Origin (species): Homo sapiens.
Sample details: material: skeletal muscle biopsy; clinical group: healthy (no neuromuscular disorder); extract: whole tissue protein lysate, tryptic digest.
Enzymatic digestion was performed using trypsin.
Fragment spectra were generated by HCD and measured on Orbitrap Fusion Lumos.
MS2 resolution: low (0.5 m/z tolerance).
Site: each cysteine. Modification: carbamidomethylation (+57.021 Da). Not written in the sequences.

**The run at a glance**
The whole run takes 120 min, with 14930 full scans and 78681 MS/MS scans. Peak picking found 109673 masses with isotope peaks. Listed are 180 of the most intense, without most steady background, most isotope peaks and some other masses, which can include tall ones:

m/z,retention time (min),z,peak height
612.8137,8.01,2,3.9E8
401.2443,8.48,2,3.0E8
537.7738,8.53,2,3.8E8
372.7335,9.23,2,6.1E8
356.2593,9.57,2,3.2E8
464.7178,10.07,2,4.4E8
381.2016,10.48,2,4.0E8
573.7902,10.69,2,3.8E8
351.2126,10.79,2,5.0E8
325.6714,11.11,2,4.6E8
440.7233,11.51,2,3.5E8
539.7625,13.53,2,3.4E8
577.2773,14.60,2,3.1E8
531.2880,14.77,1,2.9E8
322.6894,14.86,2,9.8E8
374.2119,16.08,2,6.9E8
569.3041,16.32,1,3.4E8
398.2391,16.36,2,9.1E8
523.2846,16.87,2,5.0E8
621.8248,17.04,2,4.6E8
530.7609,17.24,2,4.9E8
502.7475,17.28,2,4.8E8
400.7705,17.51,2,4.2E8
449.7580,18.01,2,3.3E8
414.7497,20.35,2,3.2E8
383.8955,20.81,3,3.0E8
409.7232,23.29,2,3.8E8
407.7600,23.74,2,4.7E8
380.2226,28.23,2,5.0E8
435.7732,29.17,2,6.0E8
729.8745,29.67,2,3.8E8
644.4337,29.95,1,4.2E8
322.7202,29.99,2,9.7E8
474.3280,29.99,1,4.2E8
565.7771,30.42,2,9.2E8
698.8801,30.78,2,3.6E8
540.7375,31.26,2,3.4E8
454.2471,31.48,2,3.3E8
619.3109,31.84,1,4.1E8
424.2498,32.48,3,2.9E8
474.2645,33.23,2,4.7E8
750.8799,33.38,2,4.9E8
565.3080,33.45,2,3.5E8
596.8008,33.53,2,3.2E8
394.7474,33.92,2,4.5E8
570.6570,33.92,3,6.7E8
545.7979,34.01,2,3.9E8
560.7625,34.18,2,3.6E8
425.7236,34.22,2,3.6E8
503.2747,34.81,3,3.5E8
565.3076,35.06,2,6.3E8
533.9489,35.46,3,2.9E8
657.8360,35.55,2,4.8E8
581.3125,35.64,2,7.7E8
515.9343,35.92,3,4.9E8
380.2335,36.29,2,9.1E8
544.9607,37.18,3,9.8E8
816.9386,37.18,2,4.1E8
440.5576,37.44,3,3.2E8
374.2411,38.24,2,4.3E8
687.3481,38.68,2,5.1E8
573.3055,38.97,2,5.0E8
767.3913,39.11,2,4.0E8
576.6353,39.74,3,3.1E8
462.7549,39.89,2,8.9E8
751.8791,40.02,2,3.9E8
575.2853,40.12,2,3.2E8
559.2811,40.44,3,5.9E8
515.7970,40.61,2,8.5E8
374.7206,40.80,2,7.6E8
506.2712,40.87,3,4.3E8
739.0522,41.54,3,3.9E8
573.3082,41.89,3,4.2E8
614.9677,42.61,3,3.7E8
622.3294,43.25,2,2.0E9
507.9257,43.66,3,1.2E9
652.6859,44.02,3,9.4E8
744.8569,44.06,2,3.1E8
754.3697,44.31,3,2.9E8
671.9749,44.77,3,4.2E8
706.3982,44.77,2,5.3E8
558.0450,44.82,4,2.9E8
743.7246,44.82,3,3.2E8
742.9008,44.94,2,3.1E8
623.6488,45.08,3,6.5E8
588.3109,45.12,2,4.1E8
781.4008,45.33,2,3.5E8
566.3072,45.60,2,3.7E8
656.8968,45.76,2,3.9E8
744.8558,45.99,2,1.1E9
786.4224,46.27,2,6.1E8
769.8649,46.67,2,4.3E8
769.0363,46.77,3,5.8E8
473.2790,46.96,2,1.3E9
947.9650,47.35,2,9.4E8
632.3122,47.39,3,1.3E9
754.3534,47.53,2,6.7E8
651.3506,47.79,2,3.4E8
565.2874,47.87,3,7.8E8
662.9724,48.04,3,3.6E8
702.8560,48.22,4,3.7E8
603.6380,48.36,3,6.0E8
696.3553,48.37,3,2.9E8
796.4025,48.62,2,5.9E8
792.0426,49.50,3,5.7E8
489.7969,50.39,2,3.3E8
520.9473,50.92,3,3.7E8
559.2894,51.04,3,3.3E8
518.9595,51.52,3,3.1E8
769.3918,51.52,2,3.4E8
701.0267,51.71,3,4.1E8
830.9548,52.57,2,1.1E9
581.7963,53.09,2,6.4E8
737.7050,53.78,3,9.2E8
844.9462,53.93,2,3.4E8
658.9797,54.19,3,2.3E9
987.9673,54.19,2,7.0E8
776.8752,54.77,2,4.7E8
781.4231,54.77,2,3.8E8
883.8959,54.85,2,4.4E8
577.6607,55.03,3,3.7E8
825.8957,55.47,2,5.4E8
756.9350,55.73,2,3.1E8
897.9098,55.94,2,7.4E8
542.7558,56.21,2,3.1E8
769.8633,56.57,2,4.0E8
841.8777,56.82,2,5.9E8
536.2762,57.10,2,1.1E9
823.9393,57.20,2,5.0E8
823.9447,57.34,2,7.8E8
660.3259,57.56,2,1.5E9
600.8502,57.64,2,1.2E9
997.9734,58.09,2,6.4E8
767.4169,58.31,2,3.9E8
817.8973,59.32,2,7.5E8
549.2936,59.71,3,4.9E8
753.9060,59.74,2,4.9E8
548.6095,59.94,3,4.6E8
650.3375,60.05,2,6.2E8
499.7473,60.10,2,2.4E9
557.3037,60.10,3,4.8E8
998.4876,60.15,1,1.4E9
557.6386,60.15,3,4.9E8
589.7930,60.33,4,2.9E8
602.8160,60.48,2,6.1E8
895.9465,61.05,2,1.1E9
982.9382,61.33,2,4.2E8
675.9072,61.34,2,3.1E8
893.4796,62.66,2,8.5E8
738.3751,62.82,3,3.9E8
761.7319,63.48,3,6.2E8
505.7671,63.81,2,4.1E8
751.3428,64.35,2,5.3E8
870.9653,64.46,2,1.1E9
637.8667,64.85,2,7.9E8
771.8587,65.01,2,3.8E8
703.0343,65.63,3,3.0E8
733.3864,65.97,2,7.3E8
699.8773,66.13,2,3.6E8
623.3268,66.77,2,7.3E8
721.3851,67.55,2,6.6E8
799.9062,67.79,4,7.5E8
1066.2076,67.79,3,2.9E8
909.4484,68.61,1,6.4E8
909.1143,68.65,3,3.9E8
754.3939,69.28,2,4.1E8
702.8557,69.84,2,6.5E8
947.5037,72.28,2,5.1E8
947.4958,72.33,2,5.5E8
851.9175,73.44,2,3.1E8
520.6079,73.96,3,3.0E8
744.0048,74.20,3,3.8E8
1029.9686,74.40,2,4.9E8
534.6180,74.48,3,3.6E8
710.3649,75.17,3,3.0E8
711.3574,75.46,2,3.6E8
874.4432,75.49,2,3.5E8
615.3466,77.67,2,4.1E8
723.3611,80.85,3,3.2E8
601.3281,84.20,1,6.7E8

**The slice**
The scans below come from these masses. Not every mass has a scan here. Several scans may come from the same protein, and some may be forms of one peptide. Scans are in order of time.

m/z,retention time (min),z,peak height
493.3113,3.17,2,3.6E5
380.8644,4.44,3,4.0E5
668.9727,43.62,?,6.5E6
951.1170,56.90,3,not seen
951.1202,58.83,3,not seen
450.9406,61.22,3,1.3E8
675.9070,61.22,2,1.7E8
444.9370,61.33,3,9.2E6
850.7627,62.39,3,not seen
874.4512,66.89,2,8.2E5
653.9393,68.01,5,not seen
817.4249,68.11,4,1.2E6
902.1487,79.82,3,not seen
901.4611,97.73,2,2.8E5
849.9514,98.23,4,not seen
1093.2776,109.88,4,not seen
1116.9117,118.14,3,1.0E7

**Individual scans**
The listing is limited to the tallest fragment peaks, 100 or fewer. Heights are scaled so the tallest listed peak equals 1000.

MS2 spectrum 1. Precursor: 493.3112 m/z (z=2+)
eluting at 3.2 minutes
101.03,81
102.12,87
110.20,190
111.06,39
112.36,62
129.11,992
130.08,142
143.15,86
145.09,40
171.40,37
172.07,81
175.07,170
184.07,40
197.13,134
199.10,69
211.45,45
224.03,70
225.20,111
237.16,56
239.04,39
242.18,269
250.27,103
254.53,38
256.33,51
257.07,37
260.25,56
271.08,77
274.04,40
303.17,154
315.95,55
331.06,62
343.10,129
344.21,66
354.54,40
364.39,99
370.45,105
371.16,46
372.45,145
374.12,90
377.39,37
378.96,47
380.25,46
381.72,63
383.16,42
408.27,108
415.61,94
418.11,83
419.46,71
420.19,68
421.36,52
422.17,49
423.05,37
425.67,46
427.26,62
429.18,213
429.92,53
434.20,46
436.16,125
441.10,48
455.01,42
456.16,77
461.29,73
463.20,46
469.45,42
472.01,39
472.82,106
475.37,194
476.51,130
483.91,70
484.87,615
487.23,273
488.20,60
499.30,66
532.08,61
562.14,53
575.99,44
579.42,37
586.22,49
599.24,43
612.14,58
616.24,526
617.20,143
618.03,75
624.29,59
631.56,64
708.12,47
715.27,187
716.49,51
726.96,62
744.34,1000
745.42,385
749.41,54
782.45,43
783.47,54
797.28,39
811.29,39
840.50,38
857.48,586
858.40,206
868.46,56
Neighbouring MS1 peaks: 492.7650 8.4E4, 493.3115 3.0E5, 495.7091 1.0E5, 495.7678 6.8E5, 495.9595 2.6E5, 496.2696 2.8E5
Peptide call: KIKELQAR
Probability correct: 50%
Next best: KLKELAQR, probability 35%
Different peptides fit this precursor.
Ions assigned (first sequence):
a1: 101.03
y1: 175.07
b2-H2O: 224.03
b2-NH3: 225.20
b2: 242.18
b4 2+: 250.27
y3: 374.12
y7 2+: 429.18
y4: 487.23
y4 iso1: 488.20
b4: 499.30
y5-NH3: 599.24
y5: 616.24
y5 iso1: 617.20
y6: 744.34
y6 iso1: 745.42
y7: 857.48
y7 iso1: 858.40

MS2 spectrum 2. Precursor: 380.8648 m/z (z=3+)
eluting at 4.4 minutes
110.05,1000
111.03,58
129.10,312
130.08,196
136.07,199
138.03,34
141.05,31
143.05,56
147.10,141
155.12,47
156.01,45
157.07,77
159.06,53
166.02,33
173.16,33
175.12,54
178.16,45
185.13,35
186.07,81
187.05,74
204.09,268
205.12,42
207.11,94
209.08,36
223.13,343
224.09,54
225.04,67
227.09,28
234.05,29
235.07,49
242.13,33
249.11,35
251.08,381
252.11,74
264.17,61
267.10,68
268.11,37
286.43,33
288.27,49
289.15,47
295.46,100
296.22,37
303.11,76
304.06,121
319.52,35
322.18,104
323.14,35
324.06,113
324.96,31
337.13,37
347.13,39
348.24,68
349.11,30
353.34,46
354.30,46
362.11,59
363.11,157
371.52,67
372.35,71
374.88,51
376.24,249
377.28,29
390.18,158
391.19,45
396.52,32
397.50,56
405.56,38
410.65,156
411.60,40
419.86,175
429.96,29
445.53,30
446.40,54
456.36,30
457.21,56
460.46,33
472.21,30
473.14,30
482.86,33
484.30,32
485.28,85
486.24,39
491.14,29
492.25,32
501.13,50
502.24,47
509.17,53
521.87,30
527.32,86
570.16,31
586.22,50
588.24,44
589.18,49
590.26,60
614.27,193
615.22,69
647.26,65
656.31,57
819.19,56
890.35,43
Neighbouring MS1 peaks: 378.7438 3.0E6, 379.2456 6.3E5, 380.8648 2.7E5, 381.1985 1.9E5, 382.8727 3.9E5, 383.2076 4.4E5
Peptide call: HLAYEHSVGK
Probability correct: 99%
Ions assigned:
immonium H: 110.05
y1-H2O: 129.10
immonium Y: 136.07
y1: 147.10
y2-H2O: 186.07
y2: 204.09
a2: 223.13
b2: 251.08
y3: 303.11
b3-H2O: 304.06
b3: 322.18
b6 2+: 376.24
y4: 390.18
y4 iso1: 391.19
y7 2+ or b7-H2O 2+: 410.65
b7 2+: 419.86
b4: 485.28
y5: 527.32
b5: 614.27
b5 iso1: 615.22
y6: 656.31
y8: 890.35

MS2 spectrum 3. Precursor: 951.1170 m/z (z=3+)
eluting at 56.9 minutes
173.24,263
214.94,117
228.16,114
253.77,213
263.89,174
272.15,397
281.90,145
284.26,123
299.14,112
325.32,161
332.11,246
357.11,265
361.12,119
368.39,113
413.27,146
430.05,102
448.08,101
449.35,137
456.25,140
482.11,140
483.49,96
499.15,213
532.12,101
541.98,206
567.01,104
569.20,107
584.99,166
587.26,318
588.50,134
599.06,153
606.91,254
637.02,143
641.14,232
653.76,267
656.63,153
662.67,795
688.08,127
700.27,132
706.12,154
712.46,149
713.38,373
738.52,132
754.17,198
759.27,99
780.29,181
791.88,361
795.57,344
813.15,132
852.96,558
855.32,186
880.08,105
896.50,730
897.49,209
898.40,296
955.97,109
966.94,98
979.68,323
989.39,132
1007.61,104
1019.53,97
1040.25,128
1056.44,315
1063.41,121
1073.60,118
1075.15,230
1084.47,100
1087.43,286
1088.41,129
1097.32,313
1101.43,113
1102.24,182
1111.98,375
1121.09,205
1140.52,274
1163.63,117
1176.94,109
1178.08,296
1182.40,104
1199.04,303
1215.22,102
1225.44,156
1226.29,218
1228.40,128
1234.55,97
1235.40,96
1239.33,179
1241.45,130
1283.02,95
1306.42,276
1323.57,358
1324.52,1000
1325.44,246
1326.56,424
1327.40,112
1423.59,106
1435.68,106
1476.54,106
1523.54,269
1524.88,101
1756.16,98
Peptide call: EAALNNQPMQVMAEPSN[Deamidated]EPSPALFHK
Probability correct: 40%
Ions assigned:
b3: 272.15
y2: 284.26
y3-H2O: 413.27
b5-NH3: 482.11
b5: 499.15
y12 2+: 662.67
b13 2+: 700.27
y6: 712.46
b15 2+: 813.15
y8: 896.50
y8 iso1: 897.49
y18 2+: 1007.61
y19 2+: 1056.44
b10: 1097.32
y10: 1140.52
y21 2+: 1176.94
y22 2+: 1234.55
y12: 1324.52
y12 iso1: 1325.44
y24 2+: 1326.56
y14: 1524.88

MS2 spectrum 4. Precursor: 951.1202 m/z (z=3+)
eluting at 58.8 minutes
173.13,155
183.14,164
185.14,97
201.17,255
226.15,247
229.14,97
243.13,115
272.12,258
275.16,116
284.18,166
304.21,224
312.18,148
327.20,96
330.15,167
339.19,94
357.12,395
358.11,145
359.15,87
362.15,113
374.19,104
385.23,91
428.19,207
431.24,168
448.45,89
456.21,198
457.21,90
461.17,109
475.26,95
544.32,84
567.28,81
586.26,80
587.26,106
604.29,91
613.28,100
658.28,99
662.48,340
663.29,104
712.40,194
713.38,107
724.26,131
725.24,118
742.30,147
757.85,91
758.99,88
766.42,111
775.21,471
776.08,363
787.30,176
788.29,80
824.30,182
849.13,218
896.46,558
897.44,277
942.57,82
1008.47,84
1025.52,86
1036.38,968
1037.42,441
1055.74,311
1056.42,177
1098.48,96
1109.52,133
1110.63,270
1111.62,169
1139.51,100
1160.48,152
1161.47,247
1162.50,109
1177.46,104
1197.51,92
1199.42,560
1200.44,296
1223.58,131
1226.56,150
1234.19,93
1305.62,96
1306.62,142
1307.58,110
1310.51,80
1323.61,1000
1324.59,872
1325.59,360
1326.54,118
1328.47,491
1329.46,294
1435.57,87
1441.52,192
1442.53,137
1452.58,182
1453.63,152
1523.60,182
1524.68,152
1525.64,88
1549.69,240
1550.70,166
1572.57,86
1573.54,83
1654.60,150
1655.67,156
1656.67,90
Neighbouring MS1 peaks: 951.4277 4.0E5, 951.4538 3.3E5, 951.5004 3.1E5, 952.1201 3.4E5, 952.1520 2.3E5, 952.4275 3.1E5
Peptide call: EAALNNQ[Deamidated]PMQVMAEPSNEPSPALFHK
Probability correct: 70%
Next best: EAALN[Deamidated]NQPMQVMAEPSNEPSPALFHK, probability 15%; EAALNN[Deamidated]QPMQVMAEPSNEPSPALFHK, probability 10%
Localization is not certain.
Ions assigned (first sequence):
a2: 173.13
b2: 201.17
b3: 272.12
y2: 284.18
y6 2+ or a4: 357.12
b4: 385.23
y3: 431.24
y4: 544.32
b6: 613.28
y12 2+: 662.48
y6: 712.40
y6 iso1: 713.38
b7-H2O: 724.26
b7: 742.30
y8: 896.46
y8 iso1: 897.44
y9-NH3: 1008.47
y9: 1025.52
y19 2+: 1055.74
b10: 1098.48
y10: 1139.51
b11: 1197.51
y11: 1226.56
y22 2+: 1234.19
y12-H2O: 1305.62
y12-NH3: 1306.62
y12-NH3 iso1: 1307.58
b12-H2O: 1310.51
y12: 1323.61
y12 iso1: 1324.59
b12: 1328.47
b12 iso1: 1329.46

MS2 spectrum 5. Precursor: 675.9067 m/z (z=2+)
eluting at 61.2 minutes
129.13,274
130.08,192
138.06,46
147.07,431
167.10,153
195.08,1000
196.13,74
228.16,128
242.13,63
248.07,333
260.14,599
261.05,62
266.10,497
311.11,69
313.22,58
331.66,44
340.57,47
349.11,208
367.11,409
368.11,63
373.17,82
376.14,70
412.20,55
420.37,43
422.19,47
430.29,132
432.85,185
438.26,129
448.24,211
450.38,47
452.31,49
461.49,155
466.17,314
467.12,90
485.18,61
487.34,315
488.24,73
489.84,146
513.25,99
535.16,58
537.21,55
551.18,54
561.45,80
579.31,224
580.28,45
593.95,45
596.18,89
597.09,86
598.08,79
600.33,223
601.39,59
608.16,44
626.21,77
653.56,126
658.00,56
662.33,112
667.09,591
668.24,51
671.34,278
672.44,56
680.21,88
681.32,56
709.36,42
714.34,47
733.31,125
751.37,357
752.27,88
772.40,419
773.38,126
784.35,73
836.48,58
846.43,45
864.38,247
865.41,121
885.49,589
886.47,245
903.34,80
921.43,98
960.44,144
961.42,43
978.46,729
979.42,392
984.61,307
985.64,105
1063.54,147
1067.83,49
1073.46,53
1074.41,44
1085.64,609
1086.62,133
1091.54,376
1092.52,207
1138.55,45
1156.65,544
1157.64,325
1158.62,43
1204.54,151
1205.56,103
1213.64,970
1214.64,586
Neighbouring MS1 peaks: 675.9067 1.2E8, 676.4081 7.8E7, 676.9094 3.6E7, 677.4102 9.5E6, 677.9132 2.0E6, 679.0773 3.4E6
Peptide call: HGATVLTALGGILK
Probability correct: 99%
Ions assigned:
y1-H2O: 129.13
y1: 147.07
a2: 167.10
b2: 195.08
y2-H2O: 242.13
b3-H2O: 248.07
y2: 260.14
b3: 266.10
b4-H2O: 349.11
b4: 367.11
b4 iso1: 368.11
y3: 373.17
y4-H2O: 412.20
y4: 430.29
b9 2+: 432.85
a5: 438.26
b5-H2O: 448.24
b5: 466.17
b5 iso1: 467.12
y5: 487.34
y5 iso1: 488.24
b11 2+: 489.84
a6: 551.18
b6: 579.31
b6 iso1: 580.28
y6: 600.33
y6 iso1: 601.39
b7-H2O: 662.33
parent-H2O 2+: 667.09
y7: 671.34
y7 iso1: 672.44
b7: 680.21
b8-H2O: 733.31
b8: 751.37
b8 iso1: 752.27
y8: 772.40
y8 iso1: 773.38
a9: 836.48
b9-H2O: 846.43
b9: 864.38
b9 iso1: 865.41
y9: 885.49
y9 iso1: 886.47
b10: 921.43
b11-H2O: 960.44
b11-H2O iso1: 961.42
b11: 978.46
b11 iso1: 979.42
y10: 984.61
y10 iso1: 985.64
a12: 1063.54
b12-H2O: 1073.46
b12-H2O iso1: 1074.41
y11: 1085.64
y11 iso1: 1086.62
b12: 1091.54
b12 iso1: 1092.52
y12: 1156.65
y12 iso1: 1157.64
b13: 1204.54
b13 iso1: 1205.56
y13: 1213.64
y13 iso1: 1214.64

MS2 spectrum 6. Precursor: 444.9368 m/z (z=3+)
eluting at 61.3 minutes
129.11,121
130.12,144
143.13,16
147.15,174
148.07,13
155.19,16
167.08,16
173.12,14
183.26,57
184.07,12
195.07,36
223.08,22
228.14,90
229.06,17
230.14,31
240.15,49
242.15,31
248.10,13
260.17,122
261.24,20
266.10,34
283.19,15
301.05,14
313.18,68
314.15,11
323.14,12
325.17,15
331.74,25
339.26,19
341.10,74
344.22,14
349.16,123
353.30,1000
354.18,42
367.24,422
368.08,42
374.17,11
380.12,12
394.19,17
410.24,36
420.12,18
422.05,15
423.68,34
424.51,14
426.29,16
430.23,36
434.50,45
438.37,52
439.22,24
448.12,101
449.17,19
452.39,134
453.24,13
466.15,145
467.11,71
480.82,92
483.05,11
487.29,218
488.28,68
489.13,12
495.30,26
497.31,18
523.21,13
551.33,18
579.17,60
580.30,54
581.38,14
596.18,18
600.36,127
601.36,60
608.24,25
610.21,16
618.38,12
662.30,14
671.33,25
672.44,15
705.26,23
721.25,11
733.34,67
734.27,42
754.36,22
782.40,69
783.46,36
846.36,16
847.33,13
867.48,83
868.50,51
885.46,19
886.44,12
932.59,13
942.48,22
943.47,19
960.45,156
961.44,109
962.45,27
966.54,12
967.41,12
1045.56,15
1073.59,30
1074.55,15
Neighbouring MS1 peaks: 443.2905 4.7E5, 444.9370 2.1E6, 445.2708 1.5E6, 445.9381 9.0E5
Relative to scan 5, this peptide measures about 18.01 Da lighter. Shared peaks include scan 5's b5, b6, y1, y2, y4, y5, y6 and y7. Shifted by that mass, divided by the ion's charge: that scan's b8 to 733.34, b9 2+ to 423.68, b11 to 960.45, b11 2+ to 480.82, b12 to 1073.59.
Peptide call: HGATVLT[Dehydrated]ALGGILK
Probability correct: 90%
Ions assigned:
y1-H2O: 129.11
y1-NH3: 130.12
y1: 147.15
b2: 195.07
y2-H2O: 242.15
y2: 260.17
b3: 266.10
b7 2+: 331.74
b4-H2O: 349.16
b8 2+: 367.24
b9 2+: 423.68
y4: 430.23
b5-H2O: 448.12
b5-H2O iso1: 449.17
b10 2+: 452.39
b5: 466.15
b11 2+: 480.82
y5: 487.29
y5 iso1: 488.28
b6: 579.17
y6: 600.36
y6 iso1: 601.36
y7: 671.33
b8: 733.34
y8: 754.36
y9: 867.48
y9 iso1: 868.50
b11-H2O: 942.48
b11: 960.45
b11 iso1: 961.44
b12: 1073.59
b12 iso1: 1074.55

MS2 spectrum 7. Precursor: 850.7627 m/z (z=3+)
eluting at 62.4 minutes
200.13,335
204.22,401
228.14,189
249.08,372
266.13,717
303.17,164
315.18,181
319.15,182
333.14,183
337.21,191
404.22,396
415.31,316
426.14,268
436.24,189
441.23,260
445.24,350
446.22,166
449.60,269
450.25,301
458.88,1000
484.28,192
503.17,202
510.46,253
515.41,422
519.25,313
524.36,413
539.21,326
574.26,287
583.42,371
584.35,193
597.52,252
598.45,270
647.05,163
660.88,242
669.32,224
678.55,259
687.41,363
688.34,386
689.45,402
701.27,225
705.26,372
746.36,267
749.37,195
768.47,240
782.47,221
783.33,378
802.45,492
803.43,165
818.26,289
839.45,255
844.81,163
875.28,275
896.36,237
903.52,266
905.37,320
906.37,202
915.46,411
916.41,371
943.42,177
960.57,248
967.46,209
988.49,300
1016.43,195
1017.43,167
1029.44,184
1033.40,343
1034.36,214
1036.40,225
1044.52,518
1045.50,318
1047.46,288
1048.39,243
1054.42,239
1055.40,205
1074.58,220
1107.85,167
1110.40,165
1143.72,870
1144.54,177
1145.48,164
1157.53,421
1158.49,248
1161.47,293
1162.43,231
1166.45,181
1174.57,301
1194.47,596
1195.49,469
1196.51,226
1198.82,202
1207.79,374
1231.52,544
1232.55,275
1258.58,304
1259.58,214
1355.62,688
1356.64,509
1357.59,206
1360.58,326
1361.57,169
Peptide call: NLAHQHQSMFPTLEIDIEGQLK isolated at M+1
Probability correct: 90%
Ions assigned:
a2: 200.13
b2: 228.14
b7 2+: 415.31
b4: 436.24
y4: 445.24
b8 2+: 458.88
b9 2+: 524.36
y5: 574.26
b15 3+: 583.42
y6-H2O or y12-H2O 2+: 669.32
y12 2+: 678.55
y6: 687.41
b6: 701.27
y7: 802.45
y7 iso1: 803.43
y8: 915.46
b17 2+: 988.49
b9-H2O: 1029.44
y9: 1044.52
y9 iso1: 1045.50
b9: 1047.46
b9 iso1: 1048.39
y10: 1157.53
y10 iso1: 1158.49
y20 2+: 1161.47
b10: 1194.47
b10 iso1: 1195.49
y11: 1258.58
y11 iso1: 1259.58
y12: 1355.62
y12 iso1: 1356.64

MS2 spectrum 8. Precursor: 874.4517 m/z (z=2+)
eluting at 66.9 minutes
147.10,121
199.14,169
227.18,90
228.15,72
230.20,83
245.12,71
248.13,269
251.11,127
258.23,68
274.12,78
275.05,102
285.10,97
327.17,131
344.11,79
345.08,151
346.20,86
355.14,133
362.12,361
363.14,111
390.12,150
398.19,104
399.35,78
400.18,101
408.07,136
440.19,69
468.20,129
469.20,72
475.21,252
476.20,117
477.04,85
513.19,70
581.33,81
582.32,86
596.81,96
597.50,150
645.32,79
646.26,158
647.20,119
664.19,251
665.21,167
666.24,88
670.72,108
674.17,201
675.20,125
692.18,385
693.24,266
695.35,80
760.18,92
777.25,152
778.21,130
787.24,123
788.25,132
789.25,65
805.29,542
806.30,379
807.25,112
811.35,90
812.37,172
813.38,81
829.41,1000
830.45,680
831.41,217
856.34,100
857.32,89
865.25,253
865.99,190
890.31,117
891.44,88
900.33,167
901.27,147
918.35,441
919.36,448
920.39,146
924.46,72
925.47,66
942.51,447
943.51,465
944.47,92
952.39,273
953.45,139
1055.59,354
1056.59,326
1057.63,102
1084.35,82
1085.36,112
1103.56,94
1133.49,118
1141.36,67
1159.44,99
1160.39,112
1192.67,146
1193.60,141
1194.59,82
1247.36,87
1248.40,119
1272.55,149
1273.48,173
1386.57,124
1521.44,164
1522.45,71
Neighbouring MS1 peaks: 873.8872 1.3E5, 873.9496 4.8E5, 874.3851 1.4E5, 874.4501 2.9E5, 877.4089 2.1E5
Peptide call: EYDFHLLPSGIINTK isolated at M+1
Probability correct: 70%
Ions assigned:
y1: 147.10
y2: 248.13
b2-H2O: 275.05
y3-H2O: 344.11
y3-NH3: 345.08
y3: 362.12
y3 iso1: 363.14
b3-H2O: 390.12
b3: 408.07
y4: 475.21
y11 2+: 596.81
y6: 645.32
a5: 664.19
b5-H2O: 674.17
b5: 692.18
a6: 777.25
b6-H2O: 787.24
b6: 805.29
y8-NH3: 812.37
y8-NH3 iso1: 813.38
y8: 829.41
y8 iso1: 830.45
b7-H2O: 900.33
b7: 918.35
y9-H2O: 924.46
y9: 942.51
y10: 1055.59
b9-H2O: 1084.35
b10-H2O: 1141.36
b10: 1159.44
y11: 1192.67
b11: 1272.55

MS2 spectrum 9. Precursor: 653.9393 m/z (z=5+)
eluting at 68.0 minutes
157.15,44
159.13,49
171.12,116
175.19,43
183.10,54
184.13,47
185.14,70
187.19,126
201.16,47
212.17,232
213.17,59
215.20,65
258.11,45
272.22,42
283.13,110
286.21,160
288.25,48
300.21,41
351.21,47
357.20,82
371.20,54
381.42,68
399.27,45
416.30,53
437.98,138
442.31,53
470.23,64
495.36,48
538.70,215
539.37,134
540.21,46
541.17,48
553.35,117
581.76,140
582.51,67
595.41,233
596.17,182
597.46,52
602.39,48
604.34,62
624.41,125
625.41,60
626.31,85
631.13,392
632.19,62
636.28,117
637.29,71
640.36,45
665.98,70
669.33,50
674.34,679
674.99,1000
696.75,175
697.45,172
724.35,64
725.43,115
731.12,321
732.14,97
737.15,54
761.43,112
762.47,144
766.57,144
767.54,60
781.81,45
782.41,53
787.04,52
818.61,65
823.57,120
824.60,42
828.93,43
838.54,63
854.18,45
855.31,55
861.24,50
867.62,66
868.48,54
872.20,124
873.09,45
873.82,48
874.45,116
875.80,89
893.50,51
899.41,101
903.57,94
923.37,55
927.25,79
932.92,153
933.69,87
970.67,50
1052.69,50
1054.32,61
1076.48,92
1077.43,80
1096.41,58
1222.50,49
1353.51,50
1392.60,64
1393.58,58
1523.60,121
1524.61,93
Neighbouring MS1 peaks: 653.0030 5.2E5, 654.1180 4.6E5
Peptide call: VADALTNAVAHVDDMPNALSALSDLHAHKLR
Probability correct: 99%
Ions assigned:
y1-H2O: 157.15
b2: 171.12
y1: 175.19
a3: 258.11
b3: 286.21
y2: 288.25
b4: 357.20
y3-NH3: 399.27
y3: 416.30
y7 2+: 437.98
a5: 442.31
b5: 470.23
y8 2+: 495.36
y4: 553.35
b12 2+ or y16 3+: 581.76
y10 2+: 595.41
y5: 624.41
y5 iso1: 625.41
y11 2+: 631.13
y12 2+: 674.34
y13 2+: 731.12
y6: 761.43
b15 2+: 762.47
y14 2+: 766.57
y15 2+: 823.57
y16 2+: 872.20
y7: 874.45
y25 3+ or b27-H2O 3+: 899.41
b18 2+: 903.57
y26 3+: 932.92
y19 2+: 1052.69
y9: 1076.48
y9 iso1: 1077.43
b14: 1392.60
b14 iso1: 1393.58
b15: 1523.60
b15 iso1: 1524.61

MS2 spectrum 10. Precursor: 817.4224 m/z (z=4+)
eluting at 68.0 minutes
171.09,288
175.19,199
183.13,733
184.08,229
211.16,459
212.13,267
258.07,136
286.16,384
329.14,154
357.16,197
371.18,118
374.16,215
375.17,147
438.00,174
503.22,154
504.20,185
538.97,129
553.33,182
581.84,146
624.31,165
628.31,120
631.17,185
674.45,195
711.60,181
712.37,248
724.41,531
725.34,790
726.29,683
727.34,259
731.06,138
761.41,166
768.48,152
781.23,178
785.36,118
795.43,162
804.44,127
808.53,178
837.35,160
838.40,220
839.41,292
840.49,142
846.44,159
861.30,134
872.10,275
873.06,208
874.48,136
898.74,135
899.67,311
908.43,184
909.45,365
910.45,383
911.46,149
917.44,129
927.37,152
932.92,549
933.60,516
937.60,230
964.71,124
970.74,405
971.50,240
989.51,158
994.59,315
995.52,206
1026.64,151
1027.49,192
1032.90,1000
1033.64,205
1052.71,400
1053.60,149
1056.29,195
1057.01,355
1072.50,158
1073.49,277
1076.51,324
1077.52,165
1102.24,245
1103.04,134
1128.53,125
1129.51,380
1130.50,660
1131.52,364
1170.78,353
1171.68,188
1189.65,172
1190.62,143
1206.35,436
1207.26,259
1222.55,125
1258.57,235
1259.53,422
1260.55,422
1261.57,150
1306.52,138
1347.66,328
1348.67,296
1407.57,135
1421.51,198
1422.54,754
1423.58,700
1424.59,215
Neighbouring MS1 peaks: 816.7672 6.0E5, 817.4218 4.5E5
Against scan 9, this peptide measures about 1.00 Da heavier. Shared peaks include scan 9's y5, y6, y7, y9, y12 2+, y13 2+, y16 2+ and y19 2+.
Peptide call: VADALTN[Deamidated]AVAHVDDMPNALSALSDLHAHKLR
Probability correct: 55%
Next best: VADALTNAVAHVDDMPNALSALSDLHAHKLR isolated at M+1, probability 30%; VADALTNAVAHVDDMPN[Deamidated]ALSALSDLHAHKLR, probability 5%
Ions assigned (first sequence):
b2: 171.09
y1: 175.19
a3: 258.07
b3: 286.16
b4: 357.16
y9 2+: 538.97
y4: 553.33
y5: 624.31
y12 2+: 674.45
y13 2+: 731.06
y6: 761.41
b9-H2O: 838.40
b9-NH3: 839.41
b9-NH3 iso1: 840.49
y24 3+: 861.30
y16 2+: 872.10
y7: 874.48
y25 3+: 899.67
b10-H2O: 909.45
b10: 927.37
y17 2+: 937.60
y27 3+: 970.74
y8: 989.51
y29 3+: 1032.90
y19 2+: 1052.71
y9: 1076.51
y9 iso1: 1077.52
y20 2+: 1102.24
b23-H2O 2+: 1130.50
y21 2+: 1170.78
y10: 1189.65
y10 iso1: 1190.62
y22 2+: 1206.35
y11: 1260.55
y11 iso1: 1261.57
y12: 1347.66

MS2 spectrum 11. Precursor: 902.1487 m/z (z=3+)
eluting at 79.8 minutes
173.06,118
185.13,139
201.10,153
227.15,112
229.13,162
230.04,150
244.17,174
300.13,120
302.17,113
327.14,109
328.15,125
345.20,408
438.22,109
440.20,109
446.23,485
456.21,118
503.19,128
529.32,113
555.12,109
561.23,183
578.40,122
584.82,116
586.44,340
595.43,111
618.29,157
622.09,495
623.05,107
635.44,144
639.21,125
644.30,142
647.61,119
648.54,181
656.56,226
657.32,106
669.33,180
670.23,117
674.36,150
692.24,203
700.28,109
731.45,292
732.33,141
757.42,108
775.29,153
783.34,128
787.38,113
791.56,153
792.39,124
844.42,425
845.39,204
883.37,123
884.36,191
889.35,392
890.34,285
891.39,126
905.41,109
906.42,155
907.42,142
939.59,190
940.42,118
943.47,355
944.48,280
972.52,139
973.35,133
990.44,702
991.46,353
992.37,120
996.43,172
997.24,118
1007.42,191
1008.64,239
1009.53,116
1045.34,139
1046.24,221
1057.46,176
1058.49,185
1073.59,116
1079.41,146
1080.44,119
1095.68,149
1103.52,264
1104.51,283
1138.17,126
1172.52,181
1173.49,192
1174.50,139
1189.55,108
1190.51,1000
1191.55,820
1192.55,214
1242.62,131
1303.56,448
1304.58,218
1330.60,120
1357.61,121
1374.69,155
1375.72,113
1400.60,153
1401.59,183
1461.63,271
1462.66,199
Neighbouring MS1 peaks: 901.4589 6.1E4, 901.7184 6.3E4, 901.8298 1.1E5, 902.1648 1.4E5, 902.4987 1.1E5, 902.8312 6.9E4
Peptide call: KFGGIDILVNNASAISLTN[Deamidated]TLDTPTK
Probability correct: 50%
Next best: KFGGIDILVNN[Deamidated]ASAISLTNTLDTPTK, probability 15%; KFGGIDILVNNASAISLTNTLDTPTK isolated at M+1, probability 10%; KFGGIDILVN[Deamidated]NASAISLTNTLDTPTK, probability 10%
Ions assigned (first sequence):
y3 2+: 173.06
y3-H2O: 327.14
y3-NH3: 328.15
y3: 345.20
y4: 446.23
b5: 503.19
b10 2+: 529.32
y5: 561.23
b11 2+: 586.44
b6: 618.29
b12 2+: 622.09
y6: 674.36
b7: 731.45
b7 iso1: 732.33
b15 2+ or y7-H2O: 757.42
y7: 775.29
b8: 844.42
b8 iso1: 845.39
b9: 943.47
y9: 991.46
y9 iso1: 992.37
b10: 1057.46
y10: 1104.51
y11-H2O: 1173.49
y11: 1191.55
y11 iso1: 1192.55
b12: 1242.62
b14: 1400.60

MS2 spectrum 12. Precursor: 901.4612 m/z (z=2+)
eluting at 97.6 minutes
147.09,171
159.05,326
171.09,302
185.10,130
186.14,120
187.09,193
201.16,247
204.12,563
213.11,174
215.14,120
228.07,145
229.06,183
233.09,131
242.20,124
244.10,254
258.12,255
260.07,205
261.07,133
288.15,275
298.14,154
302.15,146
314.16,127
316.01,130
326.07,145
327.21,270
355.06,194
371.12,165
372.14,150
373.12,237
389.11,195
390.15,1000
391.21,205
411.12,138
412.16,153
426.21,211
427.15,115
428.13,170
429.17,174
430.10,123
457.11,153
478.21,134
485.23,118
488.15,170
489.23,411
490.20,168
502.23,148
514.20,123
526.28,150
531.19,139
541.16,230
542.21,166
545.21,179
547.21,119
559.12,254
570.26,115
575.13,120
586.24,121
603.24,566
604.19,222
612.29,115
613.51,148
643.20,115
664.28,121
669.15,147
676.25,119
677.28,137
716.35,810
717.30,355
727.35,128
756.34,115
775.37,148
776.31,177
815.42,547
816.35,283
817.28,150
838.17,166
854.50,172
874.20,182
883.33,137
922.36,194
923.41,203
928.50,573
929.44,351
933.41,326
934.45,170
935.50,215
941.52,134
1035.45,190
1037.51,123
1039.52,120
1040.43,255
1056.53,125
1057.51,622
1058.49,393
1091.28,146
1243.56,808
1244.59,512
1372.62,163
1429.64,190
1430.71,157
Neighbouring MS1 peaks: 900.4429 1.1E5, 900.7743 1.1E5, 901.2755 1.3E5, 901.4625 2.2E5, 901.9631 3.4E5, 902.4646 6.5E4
Peptide call: GLSDGEWQ[Deamidated]LVLNVWGK
Probability correct: 95%
Ions assigned:
y1: 147.09
immonium W: 159.05
b2: 171.09
y2-NH3: 187.09
y2: 204.12
b3: 258.12
b4-H2O: 355.06
b4: 373.12
y3: 390.15
y3 iso1: 391.21
b5-H2O: 412.16
b5: 430.10
y4: 489.23
y4 iso1: 490.20
a6: 531.19
b6-H2O: 541.16
b6: 559.12
y5-NH3: 586.24
y5: 603.24
y5 iso1: 604.19
y6: 716.35
y6 iso1: 717.30
b7-H2O: 727.35
y7: 815.42
b8: 874.20
y8: 928.50
y8 iso1: 929.44
y9: 1057.51
y9 iso1: 1058.49
y10: 1243.56
y10 iso1: 1244.59
y11: 1372.62
y12: 1429.64
y12 iso1: 1430.71

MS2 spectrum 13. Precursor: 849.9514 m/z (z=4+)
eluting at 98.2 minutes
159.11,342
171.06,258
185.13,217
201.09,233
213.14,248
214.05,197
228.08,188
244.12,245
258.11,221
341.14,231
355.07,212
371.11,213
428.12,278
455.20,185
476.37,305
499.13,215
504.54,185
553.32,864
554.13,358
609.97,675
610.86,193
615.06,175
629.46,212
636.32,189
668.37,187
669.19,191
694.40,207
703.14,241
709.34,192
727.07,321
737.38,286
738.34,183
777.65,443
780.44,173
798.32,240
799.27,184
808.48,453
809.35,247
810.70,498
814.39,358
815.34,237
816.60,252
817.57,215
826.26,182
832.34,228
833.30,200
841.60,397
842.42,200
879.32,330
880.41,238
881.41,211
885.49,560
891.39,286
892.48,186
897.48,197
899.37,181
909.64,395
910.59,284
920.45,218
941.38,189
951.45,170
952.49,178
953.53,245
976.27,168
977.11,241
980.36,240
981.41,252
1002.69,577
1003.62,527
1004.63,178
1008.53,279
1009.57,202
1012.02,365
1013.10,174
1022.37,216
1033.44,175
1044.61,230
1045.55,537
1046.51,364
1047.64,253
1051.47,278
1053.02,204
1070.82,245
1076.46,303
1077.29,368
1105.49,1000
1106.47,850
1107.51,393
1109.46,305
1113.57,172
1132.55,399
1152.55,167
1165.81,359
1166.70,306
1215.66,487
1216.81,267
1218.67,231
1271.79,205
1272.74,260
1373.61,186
Peptide call: GLSD[Dehydrated]GEWQLVLNVWGKVEADIPGHGQEVLIR
Probability correct: 60%
Next best: GLSDGE[Dehydrated]WQLVLNVWGKVEADIPGHGQEVLIR, probability 20%; GLS[Dehydrated]DGEWQLVLNVWGKVEADIPGHGQEVLIR, probability 5%
Localization is not certain.
Ions assigned (first sequence):
immonium W: 159.11
b2: 171.06
y3 2+: 201.09
b3: 258.11
b4: 355.07
y8 2+: 476.37
y10 2+: 553.32
y11 2+: 609.97
y5: 629.46
b7: 727.07
y21 3+: 777.65
y22 3+: 810.70
y7: 814.39
y7 iso1: 815.34
y17 2+: 909.64
y8: 951.45
y18 2+: 1002.69
y9: 1008.53
y9 iso1: 1009.57
y29 3+: 1076.46
y10: 1105.49
y10 iso1: 1106.47
y20 2+: 1109.46
y21 2+: 1165.81
y22 2+: 1215.66
y11: 1218.67
y23 2+: 1271.79

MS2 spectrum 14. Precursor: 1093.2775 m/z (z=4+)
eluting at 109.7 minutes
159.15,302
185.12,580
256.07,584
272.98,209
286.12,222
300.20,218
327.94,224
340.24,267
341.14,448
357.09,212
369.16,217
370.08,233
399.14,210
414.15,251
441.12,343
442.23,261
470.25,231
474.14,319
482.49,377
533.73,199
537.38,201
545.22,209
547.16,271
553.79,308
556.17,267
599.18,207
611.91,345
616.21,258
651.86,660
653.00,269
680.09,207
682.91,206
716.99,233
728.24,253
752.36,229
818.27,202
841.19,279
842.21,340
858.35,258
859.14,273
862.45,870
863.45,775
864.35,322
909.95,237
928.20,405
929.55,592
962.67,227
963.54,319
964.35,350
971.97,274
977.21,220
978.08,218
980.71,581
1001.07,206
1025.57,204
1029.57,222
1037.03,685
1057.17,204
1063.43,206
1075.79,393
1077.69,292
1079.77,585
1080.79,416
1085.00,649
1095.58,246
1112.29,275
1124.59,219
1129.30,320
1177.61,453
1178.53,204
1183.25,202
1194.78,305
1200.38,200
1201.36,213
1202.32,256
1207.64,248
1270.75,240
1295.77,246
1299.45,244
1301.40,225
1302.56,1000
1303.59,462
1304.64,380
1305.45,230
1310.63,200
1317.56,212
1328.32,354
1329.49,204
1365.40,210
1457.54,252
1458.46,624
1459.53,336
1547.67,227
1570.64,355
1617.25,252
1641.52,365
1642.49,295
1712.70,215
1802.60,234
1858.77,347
Peptide call: ALALTGNQGIEAAMDWLMEHEDDPDVDEPLETPLGHILGR isolated at M+1
Probability correct: 45%
Next best: ALALTGN[Deamidated]QGIEAAMDWLMEHEDDPDVDEPLETPLGHILGR, probability 25%; ALALTGNQ[Deamidated]GIEAAMDWLMEHEDDPDVDEPLETPLGHILGR, probability 20%
Ions assigned (first sequence):
immonium W: 159.15
b2: 185.12
b3: 256.07
b4: 369.16
b5: 470.25
y9 2+: 482.49
y12 2+: 651.86
b8-NH3: 752.36
y8: 862.45
y24 3+: 909.95
y17 2+: 929.55
y9: 963.54
y25 3+: 971.97
y21 2+: 1177.61
y12: 1302.56
y12 iso1: 1303.59
y25 2+: 1457.54
b33 2+: 1802.60

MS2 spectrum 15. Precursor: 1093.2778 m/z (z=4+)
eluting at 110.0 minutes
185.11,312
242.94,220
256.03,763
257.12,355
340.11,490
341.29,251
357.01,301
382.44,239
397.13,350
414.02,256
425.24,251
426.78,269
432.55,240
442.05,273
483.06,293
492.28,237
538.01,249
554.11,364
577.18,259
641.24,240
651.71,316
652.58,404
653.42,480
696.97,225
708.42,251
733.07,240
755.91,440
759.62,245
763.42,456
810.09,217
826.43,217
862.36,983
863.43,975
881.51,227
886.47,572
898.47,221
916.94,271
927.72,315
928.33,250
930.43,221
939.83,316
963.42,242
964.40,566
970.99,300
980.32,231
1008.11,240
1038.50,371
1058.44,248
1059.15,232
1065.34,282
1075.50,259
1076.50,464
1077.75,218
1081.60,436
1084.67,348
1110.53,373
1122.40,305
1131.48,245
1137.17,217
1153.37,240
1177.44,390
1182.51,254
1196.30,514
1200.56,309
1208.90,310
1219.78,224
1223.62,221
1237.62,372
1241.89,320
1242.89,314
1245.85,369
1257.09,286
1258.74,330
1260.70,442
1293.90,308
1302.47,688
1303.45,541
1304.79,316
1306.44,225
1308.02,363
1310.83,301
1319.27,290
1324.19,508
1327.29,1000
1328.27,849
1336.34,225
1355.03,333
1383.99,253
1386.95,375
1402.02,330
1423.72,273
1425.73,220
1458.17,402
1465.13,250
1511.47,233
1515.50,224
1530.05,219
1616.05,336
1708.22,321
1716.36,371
Peptide call: ALALTGNQGIEAAMDWLMEHEDDPDVDEPLETPLGHILGR[Deamidated]
Probability correct: 35%
Ions assigned:
b2: 185.11
b3: 256.03
b7: 641.24
y6: 653.42
b9: 826.43
y8: 863.43
y16 2+: 881.51
y9: 964.40
y10-H2O: 1075.50
a13 or y31 3+: 1182.51
b36 3+ or b24 2+: 1304.79
y23 2+: 1308.02
y25 2+: 1458.17
y26 2+: 1515.50
y28 2+: 1616.05
y30 2+: 1716.36

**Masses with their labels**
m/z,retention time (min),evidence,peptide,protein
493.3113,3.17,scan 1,KIKELQAR (only a guess),-
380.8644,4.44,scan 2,HLAYEHSVGK,PLIN5
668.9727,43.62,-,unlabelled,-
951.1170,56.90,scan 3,EAALNNQPMQVMAEPSN[Deamidated]EPSPALFHK (only a guess),"SMYD1, if the peptide is right"
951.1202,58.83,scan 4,EAALNNQ[Deamidated]PMQVMAEPSNEPSPALFHK (site uncertain),SMYD1
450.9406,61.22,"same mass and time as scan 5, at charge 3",HGATVLTALGGILK,MB
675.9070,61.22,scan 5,HGATVLTALGGILK,MB
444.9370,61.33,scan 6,HGATVLT[Dehydrated]ALGGILK,MB
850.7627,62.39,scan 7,NLAHQHQSMFPTLEIDIEGQLK isolated at M+1,ADSS1
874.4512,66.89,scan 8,EYDFHLLPSGIINTK isolated at M+1 (uncertain),"ADSS1, if the peptide is right"
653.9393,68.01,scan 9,VADALTNAVAHVDDMPNALSALSDLHAHKLR,HBA1 (or a close relative)
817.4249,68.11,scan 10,VADALTN[Deamidated]AVAHVDDMPNALSALSDLHAHKLR (modification uncertain),HBA1 (or a close relative)
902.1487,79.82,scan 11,KFGGIDILVNNASAISLTN[Deamidated]TLDTPTK (modification uncertain),HSDL2
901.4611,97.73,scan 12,GLSDGEWQ[Deamidated]LVLNVWGK,MB
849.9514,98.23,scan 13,GLSD[Dehydrated]GEWQLVLNVWGKVEADIPGHGQEVLIR (site uncertain),MB
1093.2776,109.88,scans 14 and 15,ALALTGNQGIEAAMDWLMEHEDDPDVDEPLETPLGHILGR isolated at M+1 (modification uncertain),UBXN1
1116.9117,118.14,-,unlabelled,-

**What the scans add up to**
- Scans 5, 6, 12 and 13: 3 peptides of Myoglobin (MB, P02144). These scans cover residues 2-32 and 65-78 of its 154 residues.